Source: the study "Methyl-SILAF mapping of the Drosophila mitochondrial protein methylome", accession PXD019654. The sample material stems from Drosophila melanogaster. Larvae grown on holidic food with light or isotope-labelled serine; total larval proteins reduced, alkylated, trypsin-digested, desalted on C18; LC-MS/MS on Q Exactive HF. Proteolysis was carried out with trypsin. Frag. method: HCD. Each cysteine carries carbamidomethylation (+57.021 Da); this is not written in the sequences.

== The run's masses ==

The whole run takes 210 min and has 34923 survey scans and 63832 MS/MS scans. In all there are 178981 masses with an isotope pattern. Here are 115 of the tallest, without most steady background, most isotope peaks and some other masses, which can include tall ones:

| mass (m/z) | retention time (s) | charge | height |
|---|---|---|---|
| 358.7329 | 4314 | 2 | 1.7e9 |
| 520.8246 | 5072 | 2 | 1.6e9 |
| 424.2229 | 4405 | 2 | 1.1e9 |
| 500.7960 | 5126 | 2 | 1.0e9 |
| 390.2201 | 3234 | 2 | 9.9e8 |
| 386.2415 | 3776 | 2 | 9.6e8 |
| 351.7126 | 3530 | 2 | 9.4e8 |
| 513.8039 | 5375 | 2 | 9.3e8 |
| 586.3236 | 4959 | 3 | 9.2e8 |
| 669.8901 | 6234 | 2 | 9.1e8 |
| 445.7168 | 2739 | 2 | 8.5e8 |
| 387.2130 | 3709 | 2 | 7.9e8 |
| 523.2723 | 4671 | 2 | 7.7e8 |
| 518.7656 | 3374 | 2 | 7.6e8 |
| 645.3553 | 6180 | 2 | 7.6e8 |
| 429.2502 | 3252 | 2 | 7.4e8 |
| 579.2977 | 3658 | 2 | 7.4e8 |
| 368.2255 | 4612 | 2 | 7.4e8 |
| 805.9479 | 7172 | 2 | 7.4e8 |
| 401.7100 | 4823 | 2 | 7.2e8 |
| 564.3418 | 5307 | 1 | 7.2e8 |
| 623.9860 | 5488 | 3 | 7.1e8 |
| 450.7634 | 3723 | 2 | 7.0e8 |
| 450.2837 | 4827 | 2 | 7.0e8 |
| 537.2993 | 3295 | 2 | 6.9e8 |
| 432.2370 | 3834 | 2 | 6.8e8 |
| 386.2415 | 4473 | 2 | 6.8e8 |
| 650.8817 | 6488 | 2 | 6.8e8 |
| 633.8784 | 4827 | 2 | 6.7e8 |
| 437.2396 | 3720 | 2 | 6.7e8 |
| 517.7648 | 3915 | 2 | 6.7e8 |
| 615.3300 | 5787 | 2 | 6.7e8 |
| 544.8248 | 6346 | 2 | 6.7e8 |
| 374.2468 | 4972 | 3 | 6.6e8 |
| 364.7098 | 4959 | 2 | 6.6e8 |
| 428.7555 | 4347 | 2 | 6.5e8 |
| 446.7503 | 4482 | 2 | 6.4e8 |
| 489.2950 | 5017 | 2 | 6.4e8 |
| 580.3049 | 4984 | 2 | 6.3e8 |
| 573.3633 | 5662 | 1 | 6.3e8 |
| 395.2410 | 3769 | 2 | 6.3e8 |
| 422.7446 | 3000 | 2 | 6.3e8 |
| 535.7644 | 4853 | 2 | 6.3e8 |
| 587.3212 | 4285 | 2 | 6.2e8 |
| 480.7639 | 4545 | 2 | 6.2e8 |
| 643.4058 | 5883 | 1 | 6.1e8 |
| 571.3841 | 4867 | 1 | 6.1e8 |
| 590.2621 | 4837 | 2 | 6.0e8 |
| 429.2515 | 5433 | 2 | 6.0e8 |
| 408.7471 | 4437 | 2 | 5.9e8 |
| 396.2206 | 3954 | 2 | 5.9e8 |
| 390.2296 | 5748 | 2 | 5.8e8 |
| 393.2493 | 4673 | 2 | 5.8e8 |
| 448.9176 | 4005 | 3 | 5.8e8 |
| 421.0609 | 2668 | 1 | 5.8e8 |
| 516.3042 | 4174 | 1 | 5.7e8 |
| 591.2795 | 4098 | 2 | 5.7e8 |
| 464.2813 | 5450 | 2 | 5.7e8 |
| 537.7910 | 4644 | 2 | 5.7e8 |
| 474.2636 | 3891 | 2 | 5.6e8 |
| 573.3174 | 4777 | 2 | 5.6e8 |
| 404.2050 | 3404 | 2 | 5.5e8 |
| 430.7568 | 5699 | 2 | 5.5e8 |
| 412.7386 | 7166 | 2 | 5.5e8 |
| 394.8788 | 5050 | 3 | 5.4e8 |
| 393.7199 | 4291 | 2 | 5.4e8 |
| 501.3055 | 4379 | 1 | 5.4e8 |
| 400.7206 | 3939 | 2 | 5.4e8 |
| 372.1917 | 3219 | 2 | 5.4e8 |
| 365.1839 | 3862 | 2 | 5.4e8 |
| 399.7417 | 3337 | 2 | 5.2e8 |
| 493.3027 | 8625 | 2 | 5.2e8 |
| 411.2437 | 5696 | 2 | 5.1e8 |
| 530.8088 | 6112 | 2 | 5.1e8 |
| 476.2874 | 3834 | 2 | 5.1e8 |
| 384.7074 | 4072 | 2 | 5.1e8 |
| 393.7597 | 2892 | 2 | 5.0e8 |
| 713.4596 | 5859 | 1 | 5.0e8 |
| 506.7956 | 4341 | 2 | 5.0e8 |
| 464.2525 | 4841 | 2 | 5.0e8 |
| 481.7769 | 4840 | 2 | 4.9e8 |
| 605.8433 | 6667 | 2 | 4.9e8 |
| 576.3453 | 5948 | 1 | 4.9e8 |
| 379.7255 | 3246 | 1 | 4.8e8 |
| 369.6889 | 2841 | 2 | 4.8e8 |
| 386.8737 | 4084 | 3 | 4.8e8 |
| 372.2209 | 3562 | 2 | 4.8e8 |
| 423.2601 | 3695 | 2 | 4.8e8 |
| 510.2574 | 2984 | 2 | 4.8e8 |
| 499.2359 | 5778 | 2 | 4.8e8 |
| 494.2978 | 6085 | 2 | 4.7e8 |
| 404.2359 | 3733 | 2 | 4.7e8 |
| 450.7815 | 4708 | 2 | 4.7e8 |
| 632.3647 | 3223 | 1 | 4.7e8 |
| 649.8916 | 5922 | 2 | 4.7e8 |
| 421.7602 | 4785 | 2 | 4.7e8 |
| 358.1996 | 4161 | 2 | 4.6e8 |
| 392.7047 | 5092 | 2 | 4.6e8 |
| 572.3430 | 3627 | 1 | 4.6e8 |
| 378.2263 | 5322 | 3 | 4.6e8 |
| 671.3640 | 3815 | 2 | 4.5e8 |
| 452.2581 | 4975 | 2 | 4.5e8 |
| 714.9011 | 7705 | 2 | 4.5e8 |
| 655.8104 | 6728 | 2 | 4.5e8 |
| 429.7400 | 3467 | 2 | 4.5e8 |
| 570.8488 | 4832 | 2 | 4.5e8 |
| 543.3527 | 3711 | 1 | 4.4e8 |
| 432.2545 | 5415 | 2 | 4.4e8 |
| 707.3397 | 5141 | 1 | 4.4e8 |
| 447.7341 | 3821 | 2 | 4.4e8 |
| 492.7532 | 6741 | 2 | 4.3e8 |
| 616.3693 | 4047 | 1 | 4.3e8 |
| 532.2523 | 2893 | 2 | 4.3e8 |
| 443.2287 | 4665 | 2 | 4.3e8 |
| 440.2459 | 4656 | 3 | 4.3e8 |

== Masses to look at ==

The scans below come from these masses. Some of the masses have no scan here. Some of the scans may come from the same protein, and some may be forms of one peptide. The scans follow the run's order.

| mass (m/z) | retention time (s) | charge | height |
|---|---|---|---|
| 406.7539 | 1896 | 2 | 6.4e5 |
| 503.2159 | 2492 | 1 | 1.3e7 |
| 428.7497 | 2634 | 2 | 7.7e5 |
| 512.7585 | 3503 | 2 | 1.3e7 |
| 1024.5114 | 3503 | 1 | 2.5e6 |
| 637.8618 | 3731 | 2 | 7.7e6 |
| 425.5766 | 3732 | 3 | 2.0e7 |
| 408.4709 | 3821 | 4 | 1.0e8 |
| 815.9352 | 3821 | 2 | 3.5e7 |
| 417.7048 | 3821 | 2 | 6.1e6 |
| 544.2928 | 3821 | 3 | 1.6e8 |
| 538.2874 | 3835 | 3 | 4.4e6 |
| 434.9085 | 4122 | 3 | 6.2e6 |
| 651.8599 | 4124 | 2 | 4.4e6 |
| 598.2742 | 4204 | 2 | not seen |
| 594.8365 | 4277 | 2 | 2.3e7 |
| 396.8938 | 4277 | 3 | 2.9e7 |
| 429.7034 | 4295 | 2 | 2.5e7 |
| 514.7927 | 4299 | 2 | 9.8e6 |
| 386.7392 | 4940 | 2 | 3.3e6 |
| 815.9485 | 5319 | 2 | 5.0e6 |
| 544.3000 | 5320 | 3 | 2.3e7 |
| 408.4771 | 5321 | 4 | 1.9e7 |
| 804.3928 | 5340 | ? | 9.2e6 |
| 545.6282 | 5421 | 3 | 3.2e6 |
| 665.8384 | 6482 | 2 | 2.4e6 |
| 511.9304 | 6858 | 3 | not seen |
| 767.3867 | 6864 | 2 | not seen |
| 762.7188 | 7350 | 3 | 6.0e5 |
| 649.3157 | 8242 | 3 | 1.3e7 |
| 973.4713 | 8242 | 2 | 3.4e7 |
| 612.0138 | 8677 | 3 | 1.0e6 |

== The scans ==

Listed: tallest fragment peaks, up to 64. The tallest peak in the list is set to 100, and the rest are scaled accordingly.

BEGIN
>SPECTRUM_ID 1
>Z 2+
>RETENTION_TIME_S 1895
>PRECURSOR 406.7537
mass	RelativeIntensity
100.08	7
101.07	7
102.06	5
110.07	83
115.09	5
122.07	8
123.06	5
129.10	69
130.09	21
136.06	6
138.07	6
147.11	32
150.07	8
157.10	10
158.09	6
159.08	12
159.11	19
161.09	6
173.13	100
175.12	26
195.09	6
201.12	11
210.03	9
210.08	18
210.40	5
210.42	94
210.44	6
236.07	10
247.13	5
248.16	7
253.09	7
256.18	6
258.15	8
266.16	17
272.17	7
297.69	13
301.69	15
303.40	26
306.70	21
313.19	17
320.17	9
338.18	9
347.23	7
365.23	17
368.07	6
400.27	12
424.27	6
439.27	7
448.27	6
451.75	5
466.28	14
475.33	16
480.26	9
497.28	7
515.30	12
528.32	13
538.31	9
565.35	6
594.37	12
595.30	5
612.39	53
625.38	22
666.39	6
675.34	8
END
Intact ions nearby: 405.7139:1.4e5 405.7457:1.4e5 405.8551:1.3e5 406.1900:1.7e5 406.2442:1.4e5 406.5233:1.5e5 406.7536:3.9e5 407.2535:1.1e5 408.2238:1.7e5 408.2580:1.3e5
Top candidate: SIHKVTK (prob. 98%)
What each peak is: 147.11 y(1), 248.16 y(2), 347.23 y(3), 475.33 y(4), 612.39 y(5), 306.70 y(5)^2, 201.12 b(2), 338.18 b(3), 466.28 b(4), 565.35 b(5), 666.39 b(6), 129.10 y(1)-H2O, 130.09 y(1)-NH3, 594.37 y(5)-H2O, 297.69 y(5)-H2O^2, 320.17 b(3)-H2O, 448.27 b(4)-H2O, 173.13 a(2), 266.16 int(HK), 365.23 int(HKV), 110.07 imm(H)

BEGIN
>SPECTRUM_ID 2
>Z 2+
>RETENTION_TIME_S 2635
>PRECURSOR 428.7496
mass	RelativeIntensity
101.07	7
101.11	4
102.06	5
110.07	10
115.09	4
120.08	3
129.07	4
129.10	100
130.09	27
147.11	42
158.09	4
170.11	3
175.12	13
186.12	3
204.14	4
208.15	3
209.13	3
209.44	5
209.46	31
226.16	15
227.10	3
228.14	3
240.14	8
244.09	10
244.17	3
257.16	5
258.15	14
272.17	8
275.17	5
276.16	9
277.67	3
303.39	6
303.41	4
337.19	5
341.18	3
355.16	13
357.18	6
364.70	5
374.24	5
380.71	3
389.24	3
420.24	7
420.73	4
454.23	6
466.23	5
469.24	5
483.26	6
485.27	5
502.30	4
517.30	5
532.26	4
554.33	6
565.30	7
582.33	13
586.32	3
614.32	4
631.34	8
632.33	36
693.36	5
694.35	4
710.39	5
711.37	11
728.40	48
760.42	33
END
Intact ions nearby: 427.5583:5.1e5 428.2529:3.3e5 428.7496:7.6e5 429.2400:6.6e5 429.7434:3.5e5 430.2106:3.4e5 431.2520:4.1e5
Top candidate: KPEQVQK (prob. 99%)
What each peak is: 147.11 y(1), 275.17 y(2), 374.24 y(3), 502.30 y(4), 631.34 y(5), 728.40 y(6), 364.70 y(6)^2, 226.16 b(2), 483.26 b(4), 582.33 b(5), 710.39 b(6), 129.10 y(1)-H2O, 130.09 y(1)-NH3, 257.16 y(2)-H2O, 258.15 y(2)-NH3, 485.27 y(4)-NH3, 614.32 y(5)-NH3, 711.37 y(6)-NH3, 208.15 b(2)-H2O, 209.13 b(2)-NH3, 337.19 b(3)-H2O, 466.23 b(4)-NH3, 565.30 b(5)-NH3, 693.36 b(6)-NH3, 101.11 a(1), 554.33 a(5), 420.24 prec-NH3^2, 355.16 int(PEQ), 357.18 int(EQV), 454.23 int(PEQV), 101.07 imm(Q), 102.06 imm(E)

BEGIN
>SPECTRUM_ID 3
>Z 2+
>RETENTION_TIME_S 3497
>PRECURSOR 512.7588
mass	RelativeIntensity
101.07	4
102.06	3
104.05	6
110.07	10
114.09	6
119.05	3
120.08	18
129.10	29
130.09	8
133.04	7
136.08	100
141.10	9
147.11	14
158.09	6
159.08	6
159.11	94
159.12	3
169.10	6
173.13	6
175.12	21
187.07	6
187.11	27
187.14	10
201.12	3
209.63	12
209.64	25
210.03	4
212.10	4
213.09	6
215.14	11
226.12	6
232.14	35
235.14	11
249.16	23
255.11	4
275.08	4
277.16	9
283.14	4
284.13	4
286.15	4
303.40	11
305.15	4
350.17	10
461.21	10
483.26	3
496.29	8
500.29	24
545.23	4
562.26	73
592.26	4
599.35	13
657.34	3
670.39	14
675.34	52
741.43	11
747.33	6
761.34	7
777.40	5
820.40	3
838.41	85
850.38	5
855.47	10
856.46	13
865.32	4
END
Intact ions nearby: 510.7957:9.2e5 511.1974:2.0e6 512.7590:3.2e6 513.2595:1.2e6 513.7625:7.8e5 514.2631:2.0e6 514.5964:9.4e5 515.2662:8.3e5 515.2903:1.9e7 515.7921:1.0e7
Top candidate: SVYLTNDGR (prob. 99%)
What each peak is: 175.12 y(1), 232.14 y(2), 461.21 y(4), 562.26 y(5), 675.34 y(6), 838.41 y(7), 187.11 b(2), 350.17 b(3), 158.09 y(1)-NH3, 545.23 y(5)-NH3, 657.34 y(6)-H2O, 820.40 y(7)-H2O, 169.10 b(2)-H2O, 159.11 a(2), 187.14 int(LT-CO), 215.14 int(LT), 249.16 int(YL-CO), 277.16 int(YL), 136.08 imm(Y)

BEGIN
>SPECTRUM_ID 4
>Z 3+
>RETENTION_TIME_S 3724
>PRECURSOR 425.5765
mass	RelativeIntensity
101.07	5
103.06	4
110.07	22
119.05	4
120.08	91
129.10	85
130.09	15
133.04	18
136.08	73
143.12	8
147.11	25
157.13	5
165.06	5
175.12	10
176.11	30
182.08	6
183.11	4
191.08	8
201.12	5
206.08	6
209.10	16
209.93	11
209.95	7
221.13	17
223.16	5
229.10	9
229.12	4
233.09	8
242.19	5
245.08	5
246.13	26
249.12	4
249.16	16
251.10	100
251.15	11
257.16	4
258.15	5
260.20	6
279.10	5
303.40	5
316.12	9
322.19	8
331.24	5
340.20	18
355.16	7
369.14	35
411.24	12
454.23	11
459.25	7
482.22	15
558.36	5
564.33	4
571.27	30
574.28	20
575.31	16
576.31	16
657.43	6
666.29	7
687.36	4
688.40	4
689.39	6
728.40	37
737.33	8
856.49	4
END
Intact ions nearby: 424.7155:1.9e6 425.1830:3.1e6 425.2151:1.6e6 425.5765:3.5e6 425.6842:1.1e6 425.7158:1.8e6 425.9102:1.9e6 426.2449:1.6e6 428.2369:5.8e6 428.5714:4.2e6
Top candidate: FTGLKPEQVQK (prob. 90%)
What each peak is: 147.11 y(1), 728.40 y(6), 856.49 y(7), 564.33 y(10)^2, 249.12 b(2), 129.10 y(1)-H2O, 130.09 y(1)-NH3, 257.16 y(2)-H2O, 258.15 y(2)-NH3, 221.13 a(2), 355.16 int(PEQ), 101.07 imm(Q), 120.08 imm(F)

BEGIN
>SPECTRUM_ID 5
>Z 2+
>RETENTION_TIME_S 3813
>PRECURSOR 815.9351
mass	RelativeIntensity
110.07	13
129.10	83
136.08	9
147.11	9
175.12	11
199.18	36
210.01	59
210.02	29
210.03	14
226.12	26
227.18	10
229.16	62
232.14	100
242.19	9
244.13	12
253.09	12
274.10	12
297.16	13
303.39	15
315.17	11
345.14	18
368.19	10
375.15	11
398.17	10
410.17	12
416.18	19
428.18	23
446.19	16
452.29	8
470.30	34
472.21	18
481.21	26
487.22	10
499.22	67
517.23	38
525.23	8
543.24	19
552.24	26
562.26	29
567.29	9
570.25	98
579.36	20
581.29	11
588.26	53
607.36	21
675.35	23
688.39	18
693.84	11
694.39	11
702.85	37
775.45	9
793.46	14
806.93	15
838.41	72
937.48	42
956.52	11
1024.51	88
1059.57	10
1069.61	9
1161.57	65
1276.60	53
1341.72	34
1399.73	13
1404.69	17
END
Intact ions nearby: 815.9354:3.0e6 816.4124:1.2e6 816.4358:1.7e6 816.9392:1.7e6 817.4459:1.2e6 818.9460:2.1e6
Relative to scan 3, the neutral mass is about 606.35 Da heavier. The peaks in common include scan 3's y(1), y(2), y(5), y(6) and y(7). Shifted by that mass: scan 3's b(2) to 793.46 (b(7) here), b(3) to 956.52 (b(8) here).
Top candidate: LIKDHSVYLTNDGR (prob. 99%)
What each peak is: 175.12 y(1), 232.14 y(2), 562.26 y(5), 675.35 y(6), 838.41 y(7), 937.48 y(8), 1024.51 y(9), 1161.57 y(10), 581.29 y(10)^2, 1276.60 y(11), 1404.69 y(12), 702.85 y(12)^2, 227.18 b(2), 470.30 b(4), 607.36 b(5), 694.39 b(6), 793.46 b(7), 956.52 b(8), 1069.61 b(9), 1399.73 b(12), 693.84 y(12)-H2O^2, 452.29 b(4)-H2O, 775.45 b(7)-H2O, 199.18 a(2), 579.36 a(5), 806.93 prec-H2O^2, 242.19 int(IK), 244.13 int(KD), 253.09 int(DH), 110.07 imm(H), 136.08 imm(Y)

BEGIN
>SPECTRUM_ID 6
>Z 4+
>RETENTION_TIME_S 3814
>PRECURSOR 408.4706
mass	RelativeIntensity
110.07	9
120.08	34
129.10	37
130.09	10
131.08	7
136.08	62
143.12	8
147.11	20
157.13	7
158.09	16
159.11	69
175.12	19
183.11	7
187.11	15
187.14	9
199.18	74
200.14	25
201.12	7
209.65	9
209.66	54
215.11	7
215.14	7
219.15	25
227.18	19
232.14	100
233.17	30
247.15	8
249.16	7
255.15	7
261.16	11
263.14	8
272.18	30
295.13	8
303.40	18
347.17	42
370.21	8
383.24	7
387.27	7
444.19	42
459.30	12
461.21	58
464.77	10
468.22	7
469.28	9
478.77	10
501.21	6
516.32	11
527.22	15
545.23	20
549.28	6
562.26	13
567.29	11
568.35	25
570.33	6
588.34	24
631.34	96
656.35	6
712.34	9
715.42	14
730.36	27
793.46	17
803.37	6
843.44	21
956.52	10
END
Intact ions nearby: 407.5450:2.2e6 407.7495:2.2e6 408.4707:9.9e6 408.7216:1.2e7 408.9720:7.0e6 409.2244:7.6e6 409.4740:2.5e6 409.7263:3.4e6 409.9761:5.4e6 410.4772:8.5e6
The same neutral mass as scan 5, in a different charge state and at about the same time. Shared peaks include that scan's b(2), b(7), b(8), y(1), y(2) and y(5).
Top candidate: LIKDHSVYLTNDGR (prob. 99%)
What each peak is: 175.12 y(1), 232.14 y(2), 347.17 y(3), 461.21 y(4), 562.26 y(5), 227.18 b(2), 793.46 b(7), 956.52 b(8), 478.77 b(8)^2, 158.09 y(1)-NH3, 215.11 y(2)-NH3, 444.19 y(4)-NH3, 545.23 y(5)-NH3, 199.18 a(2), 468.22 int(KDHS), 110.07 imm(H), 136.08 imm(Y)

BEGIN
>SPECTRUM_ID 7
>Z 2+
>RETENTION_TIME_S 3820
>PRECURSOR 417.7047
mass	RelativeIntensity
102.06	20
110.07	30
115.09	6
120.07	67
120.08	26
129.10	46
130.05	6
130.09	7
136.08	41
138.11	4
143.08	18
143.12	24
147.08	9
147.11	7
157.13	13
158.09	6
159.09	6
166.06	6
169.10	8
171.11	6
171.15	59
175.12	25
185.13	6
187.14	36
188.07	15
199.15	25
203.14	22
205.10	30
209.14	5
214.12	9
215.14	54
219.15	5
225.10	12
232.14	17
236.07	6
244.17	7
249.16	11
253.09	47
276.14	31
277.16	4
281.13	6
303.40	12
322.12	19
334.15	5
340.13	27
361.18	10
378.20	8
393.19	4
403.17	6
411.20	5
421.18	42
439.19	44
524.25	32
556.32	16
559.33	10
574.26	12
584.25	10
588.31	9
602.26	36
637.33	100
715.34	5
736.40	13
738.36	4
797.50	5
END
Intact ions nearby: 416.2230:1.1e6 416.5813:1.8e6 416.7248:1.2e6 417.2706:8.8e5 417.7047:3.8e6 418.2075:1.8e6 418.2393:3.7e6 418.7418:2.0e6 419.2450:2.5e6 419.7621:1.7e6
Top candidate: DHSVYLT (prob. 98%)
What each peak is: 120.07 y(1), 253.09 b(2), 340.13 b(3), 439.19 b(4), 602.26 b(5), 715.34 b(6), 102.06 y(1)-H2O, 215.14 y(2)-H2O, 378.20 y(3)-H2O, 322.12 b(3)-H2O, 421.18 b(4)-H2O, 584.25 b(5)-H2O, 225.10 a(2), 411.20 a(4), 574.26 a(5), 110.07 imm(H), 136.08 imm(Y)

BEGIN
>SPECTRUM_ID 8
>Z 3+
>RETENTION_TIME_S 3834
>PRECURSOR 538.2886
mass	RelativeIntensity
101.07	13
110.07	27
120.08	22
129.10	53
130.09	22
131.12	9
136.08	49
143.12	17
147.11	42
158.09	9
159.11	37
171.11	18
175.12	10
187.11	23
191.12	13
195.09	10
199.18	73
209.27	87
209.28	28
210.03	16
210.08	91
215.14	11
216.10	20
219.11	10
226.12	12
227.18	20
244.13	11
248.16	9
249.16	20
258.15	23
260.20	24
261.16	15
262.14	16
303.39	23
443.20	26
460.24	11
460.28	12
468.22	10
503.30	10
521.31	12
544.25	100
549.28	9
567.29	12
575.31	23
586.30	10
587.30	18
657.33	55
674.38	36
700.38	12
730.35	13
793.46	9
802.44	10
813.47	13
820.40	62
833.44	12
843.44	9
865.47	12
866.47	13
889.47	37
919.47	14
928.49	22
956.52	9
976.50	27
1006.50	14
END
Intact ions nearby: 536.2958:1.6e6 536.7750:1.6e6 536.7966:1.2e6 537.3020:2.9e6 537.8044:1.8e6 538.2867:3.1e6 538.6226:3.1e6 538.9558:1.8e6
Compared with scan 6, this peptide measures about 18.01 Da lighter. The peaks in common include scan 6's b(2), b(7), b(8) and y(1). Shifted by that mass: that scan's y(4) to 443.20, y(5) to 544.25.
Top candidate: LIKDHSVYLTND[Dehydrated]GR (prob. 85%)
What each peak is: 175.12 y(1), 443.20 y(4), 544.25 y(5), 657.33 y(6), 820.40 y(7), 919.47 y(8), 460.24 y(8)^2, 1006.50 y(9), 227.18 b(2), 793.46 b(7), 956.52 b(8), 158.09 y(1)-NH3, 199.18 a(2), 468.22 int(KDHS), 110.07 imm(H), 136.08 imm(Y)

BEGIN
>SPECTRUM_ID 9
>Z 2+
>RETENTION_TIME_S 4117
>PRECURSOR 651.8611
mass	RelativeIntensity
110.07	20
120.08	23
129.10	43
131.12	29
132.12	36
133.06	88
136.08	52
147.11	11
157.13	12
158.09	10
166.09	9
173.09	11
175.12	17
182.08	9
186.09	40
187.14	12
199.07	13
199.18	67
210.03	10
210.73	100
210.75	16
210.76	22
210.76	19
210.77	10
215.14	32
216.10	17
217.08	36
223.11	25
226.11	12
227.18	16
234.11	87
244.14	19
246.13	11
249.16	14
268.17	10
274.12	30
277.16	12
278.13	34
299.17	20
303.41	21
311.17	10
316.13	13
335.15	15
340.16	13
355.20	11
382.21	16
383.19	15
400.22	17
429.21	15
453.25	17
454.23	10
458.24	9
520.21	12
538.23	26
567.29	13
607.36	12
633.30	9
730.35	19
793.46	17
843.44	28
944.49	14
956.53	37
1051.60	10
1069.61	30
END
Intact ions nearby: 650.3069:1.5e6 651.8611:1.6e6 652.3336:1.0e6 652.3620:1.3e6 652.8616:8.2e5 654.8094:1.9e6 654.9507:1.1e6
Compared with scan 6, this peptide measures about 328.15 Da lighter. Recurring here: scan 6's b(2), b(7) and b(8). Moved by the same mass: scan 6's y(4) to 133.06 (y(1) here), y(5) to 234.11 (y(2) here).
Top candidate: LIKDHSVYLTN (prob. 99%)
What each peak is: 133.06 y(1), 234.11 y(2), 227.18 b(2), 607.36 b(5), 793.46 b(7), 956.53 b(8), 1069.61 b(9), 216.10 y(2)-H2O, 217.08 y(2)-NH3, 1051.60 b(9)-H2O, 199.18 a(2), 110.07 imm(H), 136.08 imm(Y)

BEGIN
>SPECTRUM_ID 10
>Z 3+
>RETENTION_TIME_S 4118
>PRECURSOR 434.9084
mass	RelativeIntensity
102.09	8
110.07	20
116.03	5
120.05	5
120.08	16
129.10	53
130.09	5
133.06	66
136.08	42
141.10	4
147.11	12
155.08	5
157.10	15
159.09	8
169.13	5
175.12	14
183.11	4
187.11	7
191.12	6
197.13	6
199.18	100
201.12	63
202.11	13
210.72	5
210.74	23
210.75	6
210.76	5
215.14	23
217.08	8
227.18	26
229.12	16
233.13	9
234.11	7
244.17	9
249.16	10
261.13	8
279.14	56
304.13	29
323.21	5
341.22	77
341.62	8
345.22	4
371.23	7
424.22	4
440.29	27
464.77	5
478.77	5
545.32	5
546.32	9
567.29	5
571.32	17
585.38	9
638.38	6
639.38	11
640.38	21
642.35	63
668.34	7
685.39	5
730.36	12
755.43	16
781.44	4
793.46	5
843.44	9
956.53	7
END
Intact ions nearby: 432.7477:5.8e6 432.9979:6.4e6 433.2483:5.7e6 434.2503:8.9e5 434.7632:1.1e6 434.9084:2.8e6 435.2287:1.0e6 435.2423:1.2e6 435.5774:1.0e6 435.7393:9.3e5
The same neutral mass as scan 9, in a different charge state and at about the same time. Shared peaks include scan 9's b(2), b(7), b(8), y(1) and y(2).
Top candidate: LIKDHSVYLTN (prob. 99%)
What each peak is: 133.06 y(1), 234.11 y(2), 227.18 b(2), 793.46 b(7), 956.53 b(8), 478.77 b(8)^2, 116.03 y(1)-NH3, 217.08 y(2)-NH3, 169.13 b(3)-H2O^2, 199.18 a(2), 110.07 imm(H), 136.08 imm(Y)

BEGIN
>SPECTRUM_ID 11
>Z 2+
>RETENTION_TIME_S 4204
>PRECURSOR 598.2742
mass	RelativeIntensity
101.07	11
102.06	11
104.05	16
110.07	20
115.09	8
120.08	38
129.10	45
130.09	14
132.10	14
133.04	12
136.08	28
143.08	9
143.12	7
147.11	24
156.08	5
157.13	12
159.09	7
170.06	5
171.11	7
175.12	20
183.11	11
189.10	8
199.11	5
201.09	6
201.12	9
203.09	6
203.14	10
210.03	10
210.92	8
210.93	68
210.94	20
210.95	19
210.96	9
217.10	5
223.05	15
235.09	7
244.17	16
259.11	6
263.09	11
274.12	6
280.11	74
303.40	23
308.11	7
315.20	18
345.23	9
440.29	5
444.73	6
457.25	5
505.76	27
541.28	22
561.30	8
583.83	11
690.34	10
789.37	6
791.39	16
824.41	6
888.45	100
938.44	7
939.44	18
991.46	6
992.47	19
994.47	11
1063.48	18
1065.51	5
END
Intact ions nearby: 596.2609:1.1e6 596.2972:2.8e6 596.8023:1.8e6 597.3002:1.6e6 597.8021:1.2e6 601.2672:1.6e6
Top candidate: CFPTETDAVR (prob. 99%)
What each peak is: 175.12 y(1), 345.23 y(3), 561.30 y(5), 690.34 y(6), 791.39 y(7), 888.45 y(8), 444.73 y(8)^2, 308.11 b(2), 133.04 a(1), 280.11 a(2), 102.06 imm(E), 120.08 imm(F)

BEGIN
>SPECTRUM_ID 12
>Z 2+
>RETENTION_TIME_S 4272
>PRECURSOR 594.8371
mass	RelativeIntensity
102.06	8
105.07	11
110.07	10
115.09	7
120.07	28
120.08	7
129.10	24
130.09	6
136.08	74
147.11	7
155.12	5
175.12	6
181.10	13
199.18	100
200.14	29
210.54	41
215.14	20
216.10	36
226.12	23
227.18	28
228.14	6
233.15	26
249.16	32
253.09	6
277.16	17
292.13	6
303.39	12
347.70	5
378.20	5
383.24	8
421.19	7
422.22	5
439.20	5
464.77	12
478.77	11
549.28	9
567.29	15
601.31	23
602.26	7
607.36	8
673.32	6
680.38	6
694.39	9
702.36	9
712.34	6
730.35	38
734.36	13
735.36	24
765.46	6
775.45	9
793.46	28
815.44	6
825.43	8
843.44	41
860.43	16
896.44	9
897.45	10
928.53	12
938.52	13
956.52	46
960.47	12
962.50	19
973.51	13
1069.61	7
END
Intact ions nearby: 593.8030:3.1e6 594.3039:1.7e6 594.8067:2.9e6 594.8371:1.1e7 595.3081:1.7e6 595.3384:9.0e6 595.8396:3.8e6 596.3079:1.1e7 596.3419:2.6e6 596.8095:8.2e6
Compared with scan 10, this peptide measures about 114.04 Da lighter. Shared peaks include that scan's b(2), b(7), b(8) and b(8)^2. Moved by the same mass: scan 10's y(2) to 120.07 (y(1) here).
Top candidate: LIKDHSVYLT (prob. 99%)
What each peak is: 120.07 y(1), 233.15 y(2), 962.50 y(8), 227.18 b(2), 607.36 b(5), 694.39 b(6), 347.70 b(6)^2, 793.46 b(7), 956.52 b(8), 478.77 b(8)^2, 1069.61 b(9), 102.06 y(1)-H2O, 215.14 y(2)-H2O, 378.20 y(3)-H2O, 775.45 b(7)-H2O, 938.52 b(8)-H2O, 199.18 a(2), 765.46 a(7), 928.53 a(8), 249.16 int(YL-CO), 253.09 int(DH), 277.16 int(YL), 439.20 int(DHSV), 110.07 imm(H), 136.08 imm(Y)

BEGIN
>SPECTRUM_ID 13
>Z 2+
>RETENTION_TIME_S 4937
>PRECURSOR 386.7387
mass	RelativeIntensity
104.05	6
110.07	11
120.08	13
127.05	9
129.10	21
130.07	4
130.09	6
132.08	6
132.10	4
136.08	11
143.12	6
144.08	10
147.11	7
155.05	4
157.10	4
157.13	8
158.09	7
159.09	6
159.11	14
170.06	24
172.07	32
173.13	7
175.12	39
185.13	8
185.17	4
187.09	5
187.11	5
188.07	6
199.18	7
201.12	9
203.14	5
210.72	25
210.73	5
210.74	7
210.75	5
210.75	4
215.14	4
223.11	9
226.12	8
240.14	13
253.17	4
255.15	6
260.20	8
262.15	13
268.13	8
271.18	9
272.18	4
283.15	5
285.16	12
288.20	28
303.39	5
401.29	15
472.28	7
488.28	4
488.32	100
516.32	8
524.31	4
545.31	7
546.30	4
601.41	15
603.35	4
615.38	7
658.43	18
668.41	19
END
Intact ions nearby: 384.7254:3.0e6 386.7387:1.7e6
Top candidate: NGISLLR (prob. 99%)
What each peak is: 175.12 y(1), 288.20 y(2), 401.29 y(3), 488.32 y(4), 601.41 y(5), 658.43 y(6), 172.07 b(2), 285.16 b(3), 158.09 y(1)-NH3, 271.18 y(2)-NH3, 155.05 b(2)-NH3, 268.13 b(3)-NH3, 144.08 a(2), 173.13 int(IS-CO), 201.12 int(IS)

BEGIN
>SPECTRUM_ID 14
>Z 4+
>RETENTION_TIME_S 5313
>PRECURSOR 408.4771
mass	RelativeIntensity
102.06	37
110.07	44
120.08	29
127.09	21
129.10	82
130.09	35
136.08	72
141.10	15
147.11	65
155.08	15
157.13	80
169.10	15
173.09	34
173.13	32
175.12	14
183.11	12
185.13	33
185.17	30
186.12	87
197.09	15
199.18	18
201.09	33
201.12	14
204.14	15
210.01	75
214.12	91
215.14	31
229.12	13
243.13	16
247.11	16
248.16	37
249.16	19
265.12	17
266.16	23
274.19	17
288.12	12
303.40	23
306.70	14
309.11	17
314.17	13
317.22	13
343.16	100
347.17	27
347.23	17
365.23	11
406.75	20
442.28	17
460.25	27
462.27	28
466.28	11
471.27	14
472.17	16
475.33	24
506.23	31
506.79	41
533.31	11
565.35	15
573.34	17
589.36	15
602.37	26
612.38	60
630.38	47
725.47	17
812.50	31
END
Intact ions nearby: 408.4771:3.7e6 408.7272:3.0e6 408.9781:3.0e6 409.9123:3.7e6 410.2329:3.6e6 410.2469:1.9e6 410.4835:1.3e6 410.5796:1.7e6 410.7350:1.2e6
Relative to scan 1, the neutral mass is about 818.39 Da heavier. Shared peaks include that scan's y(1), y(2), y(3), y(4), y(5) and y(5)^2.
Top candidate: NVEYLAESIHKVTK (prob. 99%)
What each peak is: 147.11 y(1), 248.16 y(2), 347.23 y(3), 475.33 y(4), 612.38 y(5), 306.70 y(5)^2, 725.47 y(6), 812.50 y(7), 406.75 y(7)^2, 471.27 y(8)^2, 506.79 y(9)^2, 214.12 b(2), 343.16 b(3), 506.23 b(4), 129.10 y(1)-H2O, 130.09 y(1)-NH3, 462.27 y(8)-H2O^2, 197.09 b(2)-NH3, 186.12 a(2), 157.13 int(LA-CO), 173.09 int(AE-CO), 173.13 int(SI-CO), 183.11 int(SI-H2O), 185.13 int(LA), 201.09 int(AE), 201.12 int(SI), 229.12 int(VE), 266.16 int(HK), 288.12 int(AES), 314.17 int(LAE), 365.23 int(HKV), 466.28 int(SIHK), 102.06 imm(E), 110.07 imm(H), 136.08 imm(Y)

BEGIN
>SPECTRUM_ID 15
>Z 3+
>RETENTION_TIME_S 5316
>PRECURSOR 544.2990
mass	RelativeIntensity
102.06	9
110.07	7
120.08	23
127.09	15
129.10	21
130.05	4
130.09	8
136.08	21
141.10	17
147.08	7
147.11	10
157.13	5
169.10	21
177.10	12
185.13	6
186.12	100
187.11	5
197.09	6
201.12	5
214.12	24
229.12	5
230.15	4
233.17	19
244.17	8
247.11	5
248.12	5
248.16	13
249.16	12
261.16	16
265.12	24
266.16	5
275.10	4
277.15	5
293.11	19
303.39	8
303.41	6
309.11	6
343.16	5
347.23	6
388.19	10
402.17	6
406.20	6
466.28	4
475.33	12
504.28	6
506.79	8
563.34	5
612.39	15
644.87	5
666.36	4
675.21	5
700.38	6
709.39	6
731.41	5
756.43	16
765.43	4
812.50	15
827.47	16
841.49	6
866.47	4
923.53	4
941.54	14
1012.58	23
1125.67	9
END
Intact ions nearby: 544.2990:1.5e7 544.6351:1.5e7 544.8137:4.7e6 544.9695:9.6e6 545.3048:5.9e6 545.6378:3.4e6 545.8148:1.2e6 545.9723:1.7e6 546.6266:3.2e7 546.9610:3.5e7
Same neutral mass as scan 14, in a different charge state and at about the same time. The peaks in common include that scan's b(3), y(1), y(2), y(3), y(4), y(5), y(7) and y(9)^2.
Top candidate: NVEYLAESIHKVTK (prob. 99%)
What each peak is: 147.11 y(1), 248.16 y(2), 347.23 y(3), 475.33 y(4), 612.39 y(5), 812.50 y(7), 941.54 y(8), 1012.58 y(9), 506.79 y(9)^2, 1125.67 y(10), 563.34 y(10)^2, 644.87 y(11)^2, 709.39 y(12)^2, 214.12 b(2), 343.16 b(3), 129.10 y(1)-H2O, 130.09 y(1)-NH3, 230.15 y(2)-H2O, 923.53 y(8)-H2O, 700.38 y(12)-H2O^2, 197.09 b(2)-NH3, 186.12 a(2), 157.13 int(LA-CO), 185.13 int(LA), 201.12 int(SI), 229.12 int(VE), 249.16 int(YL-CO), 265.12 int(EY-CO), 266.16 int(HK), 275.10 int(EY-H2O), 277.15 int(YL), 293.11 int(EY), 388.19 int(EYL-H2O), 406.20 int(EYL), 466.28 int(SIHK), 102.06 imm(E), 110.07 imm(H), 136.08 imm(Y)

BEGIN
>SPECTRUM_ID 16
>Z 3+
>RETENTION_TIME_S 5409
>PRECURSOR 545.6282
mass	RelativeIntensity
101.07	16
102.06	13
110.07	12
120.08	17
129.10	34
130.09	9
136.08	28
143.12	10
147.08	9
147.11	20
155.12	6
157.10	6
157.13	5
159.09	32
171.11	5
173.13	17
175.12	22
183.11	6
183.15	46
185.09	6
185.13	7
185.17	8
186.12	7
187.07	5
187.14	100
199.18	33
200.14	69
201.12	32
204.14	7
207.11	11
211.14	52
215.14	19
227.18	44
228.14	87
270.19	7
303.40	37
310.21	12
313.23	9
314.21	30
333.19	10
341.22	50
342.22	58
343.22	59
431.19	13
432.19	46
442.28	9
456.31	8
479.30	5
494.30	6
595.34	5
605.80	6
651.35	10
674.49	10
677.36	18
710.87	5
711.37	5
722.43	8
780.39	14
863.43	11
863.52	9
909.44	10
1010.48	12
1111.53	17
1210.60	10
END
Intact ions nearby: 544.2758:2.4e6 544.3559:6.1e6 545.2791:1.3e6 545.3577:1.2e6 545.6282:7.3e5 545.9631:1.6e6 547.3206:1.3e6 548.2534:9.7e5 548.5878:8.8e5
Top candidate: TLPLVTTEEGDKFGK (prob. 99%)
What each peak is: 147.11 y(1), 204.14 y(2), 479.30 y(4), 651.35 y(6), 780.39 y(7), 909.44 y(8), 1010.48 y(9), 1111.53 y(10), 1210.60 y(11), 605.80 y(11)^2, 710.87 y(13)^2, 215.14 b(2), 129.10 y(1)-H2O, 130.09 y(1)-NH3, 186.12 y(2)-H2O, 333.19 y(3)-H2O, 187.14 a(2), 102.06 imm(E), 120.08 imm(F), 711.37 y(13)^2+i

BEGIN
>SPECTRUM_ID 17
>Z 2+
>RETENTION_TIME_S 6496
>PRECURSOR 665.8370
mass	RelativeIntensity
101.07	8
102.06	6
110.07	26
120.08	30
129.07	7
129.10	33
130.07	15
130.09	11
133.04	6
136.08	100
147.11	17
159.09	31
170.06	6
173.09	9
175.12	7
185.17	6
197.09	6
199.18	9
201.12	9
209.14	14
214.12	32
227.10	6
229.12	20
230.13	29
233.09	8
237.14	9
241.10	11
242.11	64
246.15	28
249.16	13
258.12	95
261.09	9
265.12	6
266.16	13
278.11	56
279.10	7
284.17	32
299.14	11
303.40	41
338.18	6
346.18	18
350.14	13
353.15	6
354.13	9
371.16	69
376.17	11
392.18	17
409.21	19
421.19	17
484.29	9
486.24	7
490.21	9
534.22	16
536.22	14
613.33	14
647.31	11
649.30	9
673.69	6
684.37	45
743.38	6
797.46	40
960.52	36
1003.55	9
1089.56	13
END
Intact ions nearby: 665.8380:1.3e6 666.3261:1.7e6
Top candidate: [Formyl]-NVEYLAESIHK (prob. 80%)
What each peak is: 147.11 y(1), 284.17 y(2), 484.29 y(4), 613.33 y(5), 684.37 y(6), 797.46 y(7), 960.52 y(8), 1089.56 y(9), 242.11 b(2), 371.16 b(3), 534.22 b(4), 647.31 b(5), 129.10 y(1)-H2O, 130.09 y(1)-NH3, 266.16 y(2)-H2O, 353.15 b(3)-H2O, 354.13 b(3)-NH3, 214.12 a(2), 201.12 int(SI), 229.12 int(VE), 338.18 int(SIH), 392.18 int(VEY), 102.06 imm(E), 110.07 imm(H), 136.08 imm(Y)

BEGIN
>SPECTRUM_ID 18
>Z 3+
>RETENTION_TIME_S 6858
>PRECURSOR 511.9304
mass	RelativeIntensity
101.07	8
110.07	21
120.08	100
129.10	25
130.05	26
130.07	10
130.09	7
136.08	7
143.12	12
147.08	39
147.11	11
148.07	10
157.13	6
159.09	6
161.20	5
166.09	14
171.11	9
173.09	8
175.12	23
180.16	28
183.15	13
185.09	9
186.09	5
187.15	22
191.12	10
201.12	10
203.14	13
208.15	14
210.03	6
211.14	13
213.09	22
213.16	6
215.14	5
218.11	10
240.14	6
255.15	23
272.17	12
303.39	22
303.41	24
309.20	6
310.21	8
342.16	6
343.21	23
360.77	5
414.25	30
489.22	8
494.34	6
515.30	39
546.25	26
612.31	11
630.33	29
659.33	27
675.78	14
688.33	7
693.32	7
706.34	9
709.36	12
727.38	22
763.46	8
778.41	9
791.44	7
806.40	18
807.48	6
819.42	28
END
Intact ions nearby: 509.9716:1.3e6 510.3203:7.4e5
Top candidate: GFFHGIFPDTAAPR via the M+1 peak (prob. 99%)
What each peak is: 175.12 y(1), 272.17 y(2), 343.21 y(3), 414.25 y(4), 515.30 y(5), 630.33 y(6), 727.38 y(7), 489.22 b(4), 546.25 b(5), 659.33 b(6), 806.40 b(7), 255.15 y(2)-NH3, 612.31 y(6)-H2O, 709.36 y(7)-H2O, 778.41 a(7), 143.12 int(GI-CO), 171.11 int(GI), 173.09 int(TA), 185.09 int(PD-CO), 213.09 int(PD), 240.14 int(AAP), 342.16 int(FHG), 110.07 imm(H), 120.08 imm(F)

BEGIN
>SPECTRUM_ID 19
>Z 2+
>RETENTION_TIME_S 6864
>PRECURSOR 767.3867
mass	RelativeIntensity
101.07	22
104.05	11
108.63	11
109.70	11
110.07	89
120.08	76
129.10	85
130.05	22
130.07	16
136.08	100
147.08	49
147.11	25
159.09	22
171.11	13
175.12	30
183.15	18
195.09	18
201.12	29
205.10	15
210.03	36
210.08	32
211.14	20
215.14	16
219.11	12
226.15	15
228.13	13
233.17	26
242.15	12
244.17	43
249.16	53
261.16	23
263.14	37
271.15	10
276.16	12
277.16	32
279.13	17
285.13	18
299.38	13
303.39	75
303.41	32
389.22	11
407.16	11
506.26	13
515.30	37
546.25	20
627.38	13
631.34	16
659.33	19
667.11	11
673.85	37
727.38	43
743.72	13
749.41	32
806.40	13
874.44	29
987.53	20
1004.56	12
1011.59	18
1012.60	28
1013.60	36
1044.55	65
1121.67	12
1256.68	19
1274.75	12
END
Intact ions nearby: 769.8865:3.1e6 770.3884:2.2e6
Top candidate: GFFHGIFPDTAAPR via the M+1 peak (prob. 90%)
What each peak is: 175.12 y(1), 515.30 y(5), 727.38 y(7), 874.44 y(8), 987.53 y(9), 1044.55 y(10), 205.10 b(2), 546.25 b(5), 659.33 b(6), 806.40 b(7), 631.34 a(6), 110.07 imm(H), 120.08 imm(F)

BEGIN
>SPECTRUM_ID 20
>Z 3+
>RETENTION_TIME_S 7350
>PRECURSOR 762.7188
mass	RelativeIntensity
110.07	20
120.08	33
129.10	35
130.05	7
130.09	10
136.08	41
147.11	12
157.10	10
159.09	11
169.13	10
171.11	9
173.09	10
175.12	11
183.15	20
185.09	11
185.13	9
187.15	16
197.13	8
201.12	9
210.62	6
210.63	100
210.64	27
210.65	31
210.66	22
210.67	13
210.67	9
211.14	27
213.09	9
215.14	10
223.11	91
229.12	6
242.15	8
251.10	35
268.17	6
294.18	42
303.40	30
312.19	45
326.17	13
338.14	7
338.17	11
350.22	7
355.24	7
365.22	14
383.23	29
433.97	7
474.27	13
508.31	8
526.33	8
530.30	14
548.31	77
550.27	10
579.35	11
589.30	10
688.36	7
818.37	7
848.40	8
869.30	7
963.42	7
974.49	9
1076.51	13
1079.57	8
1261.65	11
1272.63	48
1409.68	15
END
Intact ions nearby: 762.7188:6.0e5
Top candidate: SYSPDLIVHPVLDCVDAVER via the M+2 peak (prob. 99%)
What each peak is: 175.12 y(1), 474.27 y(4), 589.30 y(5), 848.40 y(7), 963.42 y(8), 1076.51 y(9), 1272.63 y(11), 1409.68 y(12), 251.10 b(2), 338.14 b(3), 223.11 a(2), 326.17 int(PDL), 350.22 int(IVH), 110.07 imm(H), 136.08 imm(Y)

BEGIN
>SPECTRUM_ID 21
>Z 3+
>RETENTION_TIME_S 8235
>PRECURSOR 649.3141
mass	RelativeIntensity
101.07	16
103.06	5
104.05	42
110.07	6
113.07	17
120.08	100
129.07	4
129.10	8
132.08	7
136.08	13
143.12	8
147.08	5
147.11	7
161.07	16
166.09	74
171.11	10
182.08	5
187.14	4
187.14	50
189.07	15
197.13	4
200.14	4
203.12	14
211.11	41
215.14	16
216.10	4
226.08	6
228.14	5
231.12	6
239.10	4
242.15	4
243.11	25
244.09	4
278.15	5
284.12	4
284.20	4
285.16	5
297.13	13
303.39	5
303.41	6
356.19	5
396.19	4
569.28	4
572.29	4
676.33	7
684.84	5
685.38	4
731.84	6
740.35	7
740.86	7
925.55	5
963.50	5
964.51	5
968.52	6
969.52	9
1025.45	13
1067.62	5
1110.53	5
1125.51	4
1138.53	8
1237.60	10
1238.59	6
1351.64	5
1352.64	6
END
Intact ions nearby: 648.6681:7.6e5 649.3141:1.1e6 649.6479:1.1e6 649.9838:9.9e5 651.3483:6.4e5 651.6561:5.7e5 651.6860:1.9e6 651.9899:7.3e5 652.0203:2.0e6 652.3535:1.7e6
Top candidate: LGSSQNWDHIVNQIGMF (prob. 99%)
What each peak is: 166.09 y(1), 297.13 y(2), 171.11 b(2), 1025.45 b(9), 1138.53 b(10), 1237.60 b(11), 1351.64 b(12), 676.33 b(12)^2, 740.35 b(13)^2, 731.84 b(13)-NH3^2, 143.12 a(2), 1110.53 a(10), 161.07 int(GM-CO), 189.07 int(GM), 216.10 int(SQ), 242.15 int(QI), 243.11 int(QN), 356.19 int(NQI), 101.07 imm(Q), 104.05 imm(M), 110.07 imm(H), 120.08 imm(F), 740.86 b(13)^2+i, 1352.64 b(12)+i

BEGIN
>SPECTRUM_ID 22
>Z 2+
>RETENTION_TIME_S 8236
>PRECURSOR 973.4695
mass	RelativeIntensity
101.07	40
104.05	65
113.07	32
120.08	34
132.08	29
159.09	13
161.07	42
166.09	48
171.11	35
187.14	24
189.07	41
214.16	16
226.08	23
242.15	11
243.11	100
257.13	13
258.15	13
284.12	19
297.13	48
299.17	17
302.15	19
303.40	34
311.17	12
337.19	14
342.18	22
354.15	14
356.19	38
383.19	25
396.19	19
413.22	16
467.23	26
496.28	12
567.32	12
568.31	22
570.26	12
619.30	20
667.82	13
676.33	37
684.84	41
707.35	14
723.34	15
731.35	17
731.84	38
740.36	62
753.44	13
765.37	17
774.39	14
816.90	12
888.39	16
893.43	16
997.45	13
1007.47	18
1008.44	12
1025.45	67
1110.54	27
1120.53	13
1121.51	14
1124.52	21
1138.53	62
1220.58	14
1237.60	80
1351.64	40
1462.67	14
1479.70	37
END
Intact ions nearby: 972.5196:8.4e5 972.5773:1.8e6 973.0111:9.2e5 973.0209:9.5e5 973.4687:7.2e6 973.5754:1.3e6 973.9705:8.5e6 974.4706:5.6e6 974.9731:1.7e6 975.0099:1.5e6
The same neutral mass as scan 21, at another charge and at about the same time. The peaks in common include that scan's b(9), b(10), b(11), b(12), b(12)^2, b(13)^2, y(1) and y(2).
Top candidate: LGSSQNWDHIVNQIGMF (prob. 99%)
What each peak is: 166.09 y(1), 297.13 y(2), 354.15 y(3), 467.23 y(4), 171.11 b(2), 258.15 b(3), 888.39 b(8), 1025.45 b(9), 1138.53 b(10), 1237.60 b(11), 619.30 b(11)^2, 1351.64 b(12), 676.33 b(12)^2, 1479.70 b(13), 740.36 b(13)^2, 1121.51 b(10)-NH3, 1220.58 b(11)-NH3, 667.82 b(12)-NH3^2, 1462.67 b(13)-NH3, 731.35 b(13)-H2O^2, 731.84 b(13)-NH3^2, 816.90 b(15)-NH3^2, 997.45 a(9), 1110.54 a(10), 161.07 int(GM-CO), 189.07 int(GM), 214.16 int(QI-CO), 242.15 int(QI), 243.11 int(QN), 299.17 int(QIG), 302.15 int(IGM), 342.18 int(VNQ), 356.19 int(NQI), 413.22 int(NQIG), 101.07 imm(Q), 104.05 imm(M), 120.08 imm(F), 159.09 imm(W)

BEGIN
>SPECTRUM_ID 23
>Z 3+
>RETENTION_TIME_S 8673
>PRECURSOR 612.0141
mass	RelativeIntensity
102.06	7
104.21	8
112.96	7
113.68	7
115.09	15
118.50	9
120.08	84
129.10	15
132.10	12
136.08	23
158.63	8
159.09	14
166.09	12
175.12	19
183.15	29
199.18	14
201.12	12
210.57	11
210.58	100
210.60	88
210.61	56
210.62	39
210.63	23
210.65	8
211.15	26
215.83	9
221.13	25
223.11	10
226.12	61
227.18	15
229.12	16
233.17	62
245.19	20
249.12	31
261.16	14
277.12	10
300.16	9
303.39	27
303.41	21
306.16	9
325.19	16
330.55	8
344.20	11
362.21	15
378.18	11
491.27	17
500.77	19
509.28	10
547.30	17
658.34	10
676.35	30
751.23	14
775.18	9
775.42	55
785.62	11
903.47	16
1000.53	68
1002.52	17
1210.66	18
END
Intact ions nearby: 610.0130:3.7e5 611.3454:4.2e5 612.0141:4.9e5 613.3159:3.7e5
Top candidate: LFTFIPLPQVEQLMR via the M+2 peak (prob. 99%)
What each peak is: 175.12 y(1), 306.16 y(2), 547.30 y(4), 676.35 y(5), 775.42 y(6), 903.47 y(7), 1000.53 y(8), 500.77 y(8)^2, 1210.66 y(10), 261.16 b(2), 362.21 b(3), 509.28 b(4), 344.20 b(3)-H2O, 491.27 b(4)-H2O, 233.17 a(2), 325.19 int(PQV), 102.06 imm(E), 120.08 imm(F)

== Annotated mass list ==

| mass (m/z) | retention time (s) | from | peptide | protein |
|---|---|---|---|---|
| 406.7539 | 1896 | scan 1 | SIHKVTK | Got2-RA |
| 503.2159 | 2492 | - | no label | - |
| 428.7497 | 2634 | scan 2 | KPEQVQK | Got2-RA |
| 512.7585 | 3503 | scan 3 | SVYLTNDGR | Got2-RA |
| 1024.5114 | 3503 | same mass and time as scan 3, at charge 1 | SVYLTNDGR | Got2-RA |
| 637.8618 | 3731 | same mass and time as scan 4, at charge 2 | FTGLKPEQVQK | Got2-RA |
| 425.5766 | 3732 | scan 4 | FTGLKPEQVQK | Got2-RA |
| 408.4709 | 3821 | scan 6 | LIKDHSVYLTNDGR | Got2-RA |
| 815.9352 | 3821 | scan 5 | LIKDHSVYLTNDGR | Got2-RA |
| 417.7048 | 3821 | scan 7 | DHSVYLT | Got2-RA |
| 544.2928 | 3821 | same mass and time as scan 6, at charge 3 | LIKDHSVYLTNDGR | Got2-RA |
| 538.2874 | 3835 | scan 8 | LIKDHSVYLTND[Dehydrated]GR | Got2-RA |
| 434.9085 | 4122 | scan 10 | LIKDHSVYLTN | Got2-RA |
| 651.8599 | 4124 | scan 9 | LIKDHSVYLTN | Got2-RA |
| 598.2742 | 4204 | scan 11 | CFPTETDAVR | TyrRS-m |
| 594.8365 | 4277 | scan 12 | LIKDHSVYLT | Got2-RA |
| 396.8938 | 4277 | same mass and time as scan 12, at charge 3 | LIKDHSVYLT | Got2-RA |
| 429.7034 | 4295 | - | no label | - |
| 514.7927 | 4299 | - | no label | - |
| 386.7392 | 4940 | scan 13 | NGISLLR | TyrRS-m |
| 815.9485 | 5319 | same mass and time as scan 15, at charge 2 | NVEYLAESIHKVTK | Got2-RA |
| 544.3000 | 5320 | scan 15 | NVEYLAESIHKVTK | Got2-RA |
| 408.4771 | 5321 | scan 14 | NVEYLAESIHKVTK | Got2-RA |
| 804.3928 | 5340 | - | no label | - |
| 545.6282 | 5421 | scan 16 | TLPLVTTEEGDKFGK | TyrRS-m |
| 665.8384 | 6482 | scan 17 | [Formyl]-NVEYLAESIHK (uncertain) | Got2-RA, if the peptide is right |
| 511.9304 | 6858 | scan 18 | GFFHGIFPDTAAPR via the M+1 peak | TyrRS-m |
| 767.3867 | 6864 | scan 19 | GFFHGIFPDTAAPR via the M+1 peak | TyrRS-m |
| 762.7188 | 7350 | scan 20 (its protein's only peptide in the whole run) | SYSPDLIVHPVLDCVDAVER via the M+2 peak | Naxd (rests on one peptide) |
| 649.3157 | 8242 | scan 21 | LGSSQNWDHIVNQIGMF | Got2-RA |
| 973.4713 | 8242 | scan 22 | LGSSQNWDHIVNQIGMF | Got2-RA |
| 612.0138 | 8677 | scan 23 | LFTFIPLPQVEQLMR via the M+2 peak | TyrRS-m |

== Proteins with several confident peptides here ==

- Scans 1, 2, 3, 4, 5, 6, 7, 8, 9, 10, 12, 14, 15, 21 and 22: 10 peptides of Aspartate aminotransferase (Got2-RA, H5V866). These scans cover residues 367-383, 385-409 and 419-432 of its 432 residues. Scan 17 may belong here too.
- Scans 11, 13, 16, 18, 19 and 23: 5 peptides of Tyrosine--tRNA ligase, mitochondrial (TyrRS-m, Q9W107). These scans cover residues 35-48, 259-273, 309-323, 407-416 and 446-452 of its 464 residues.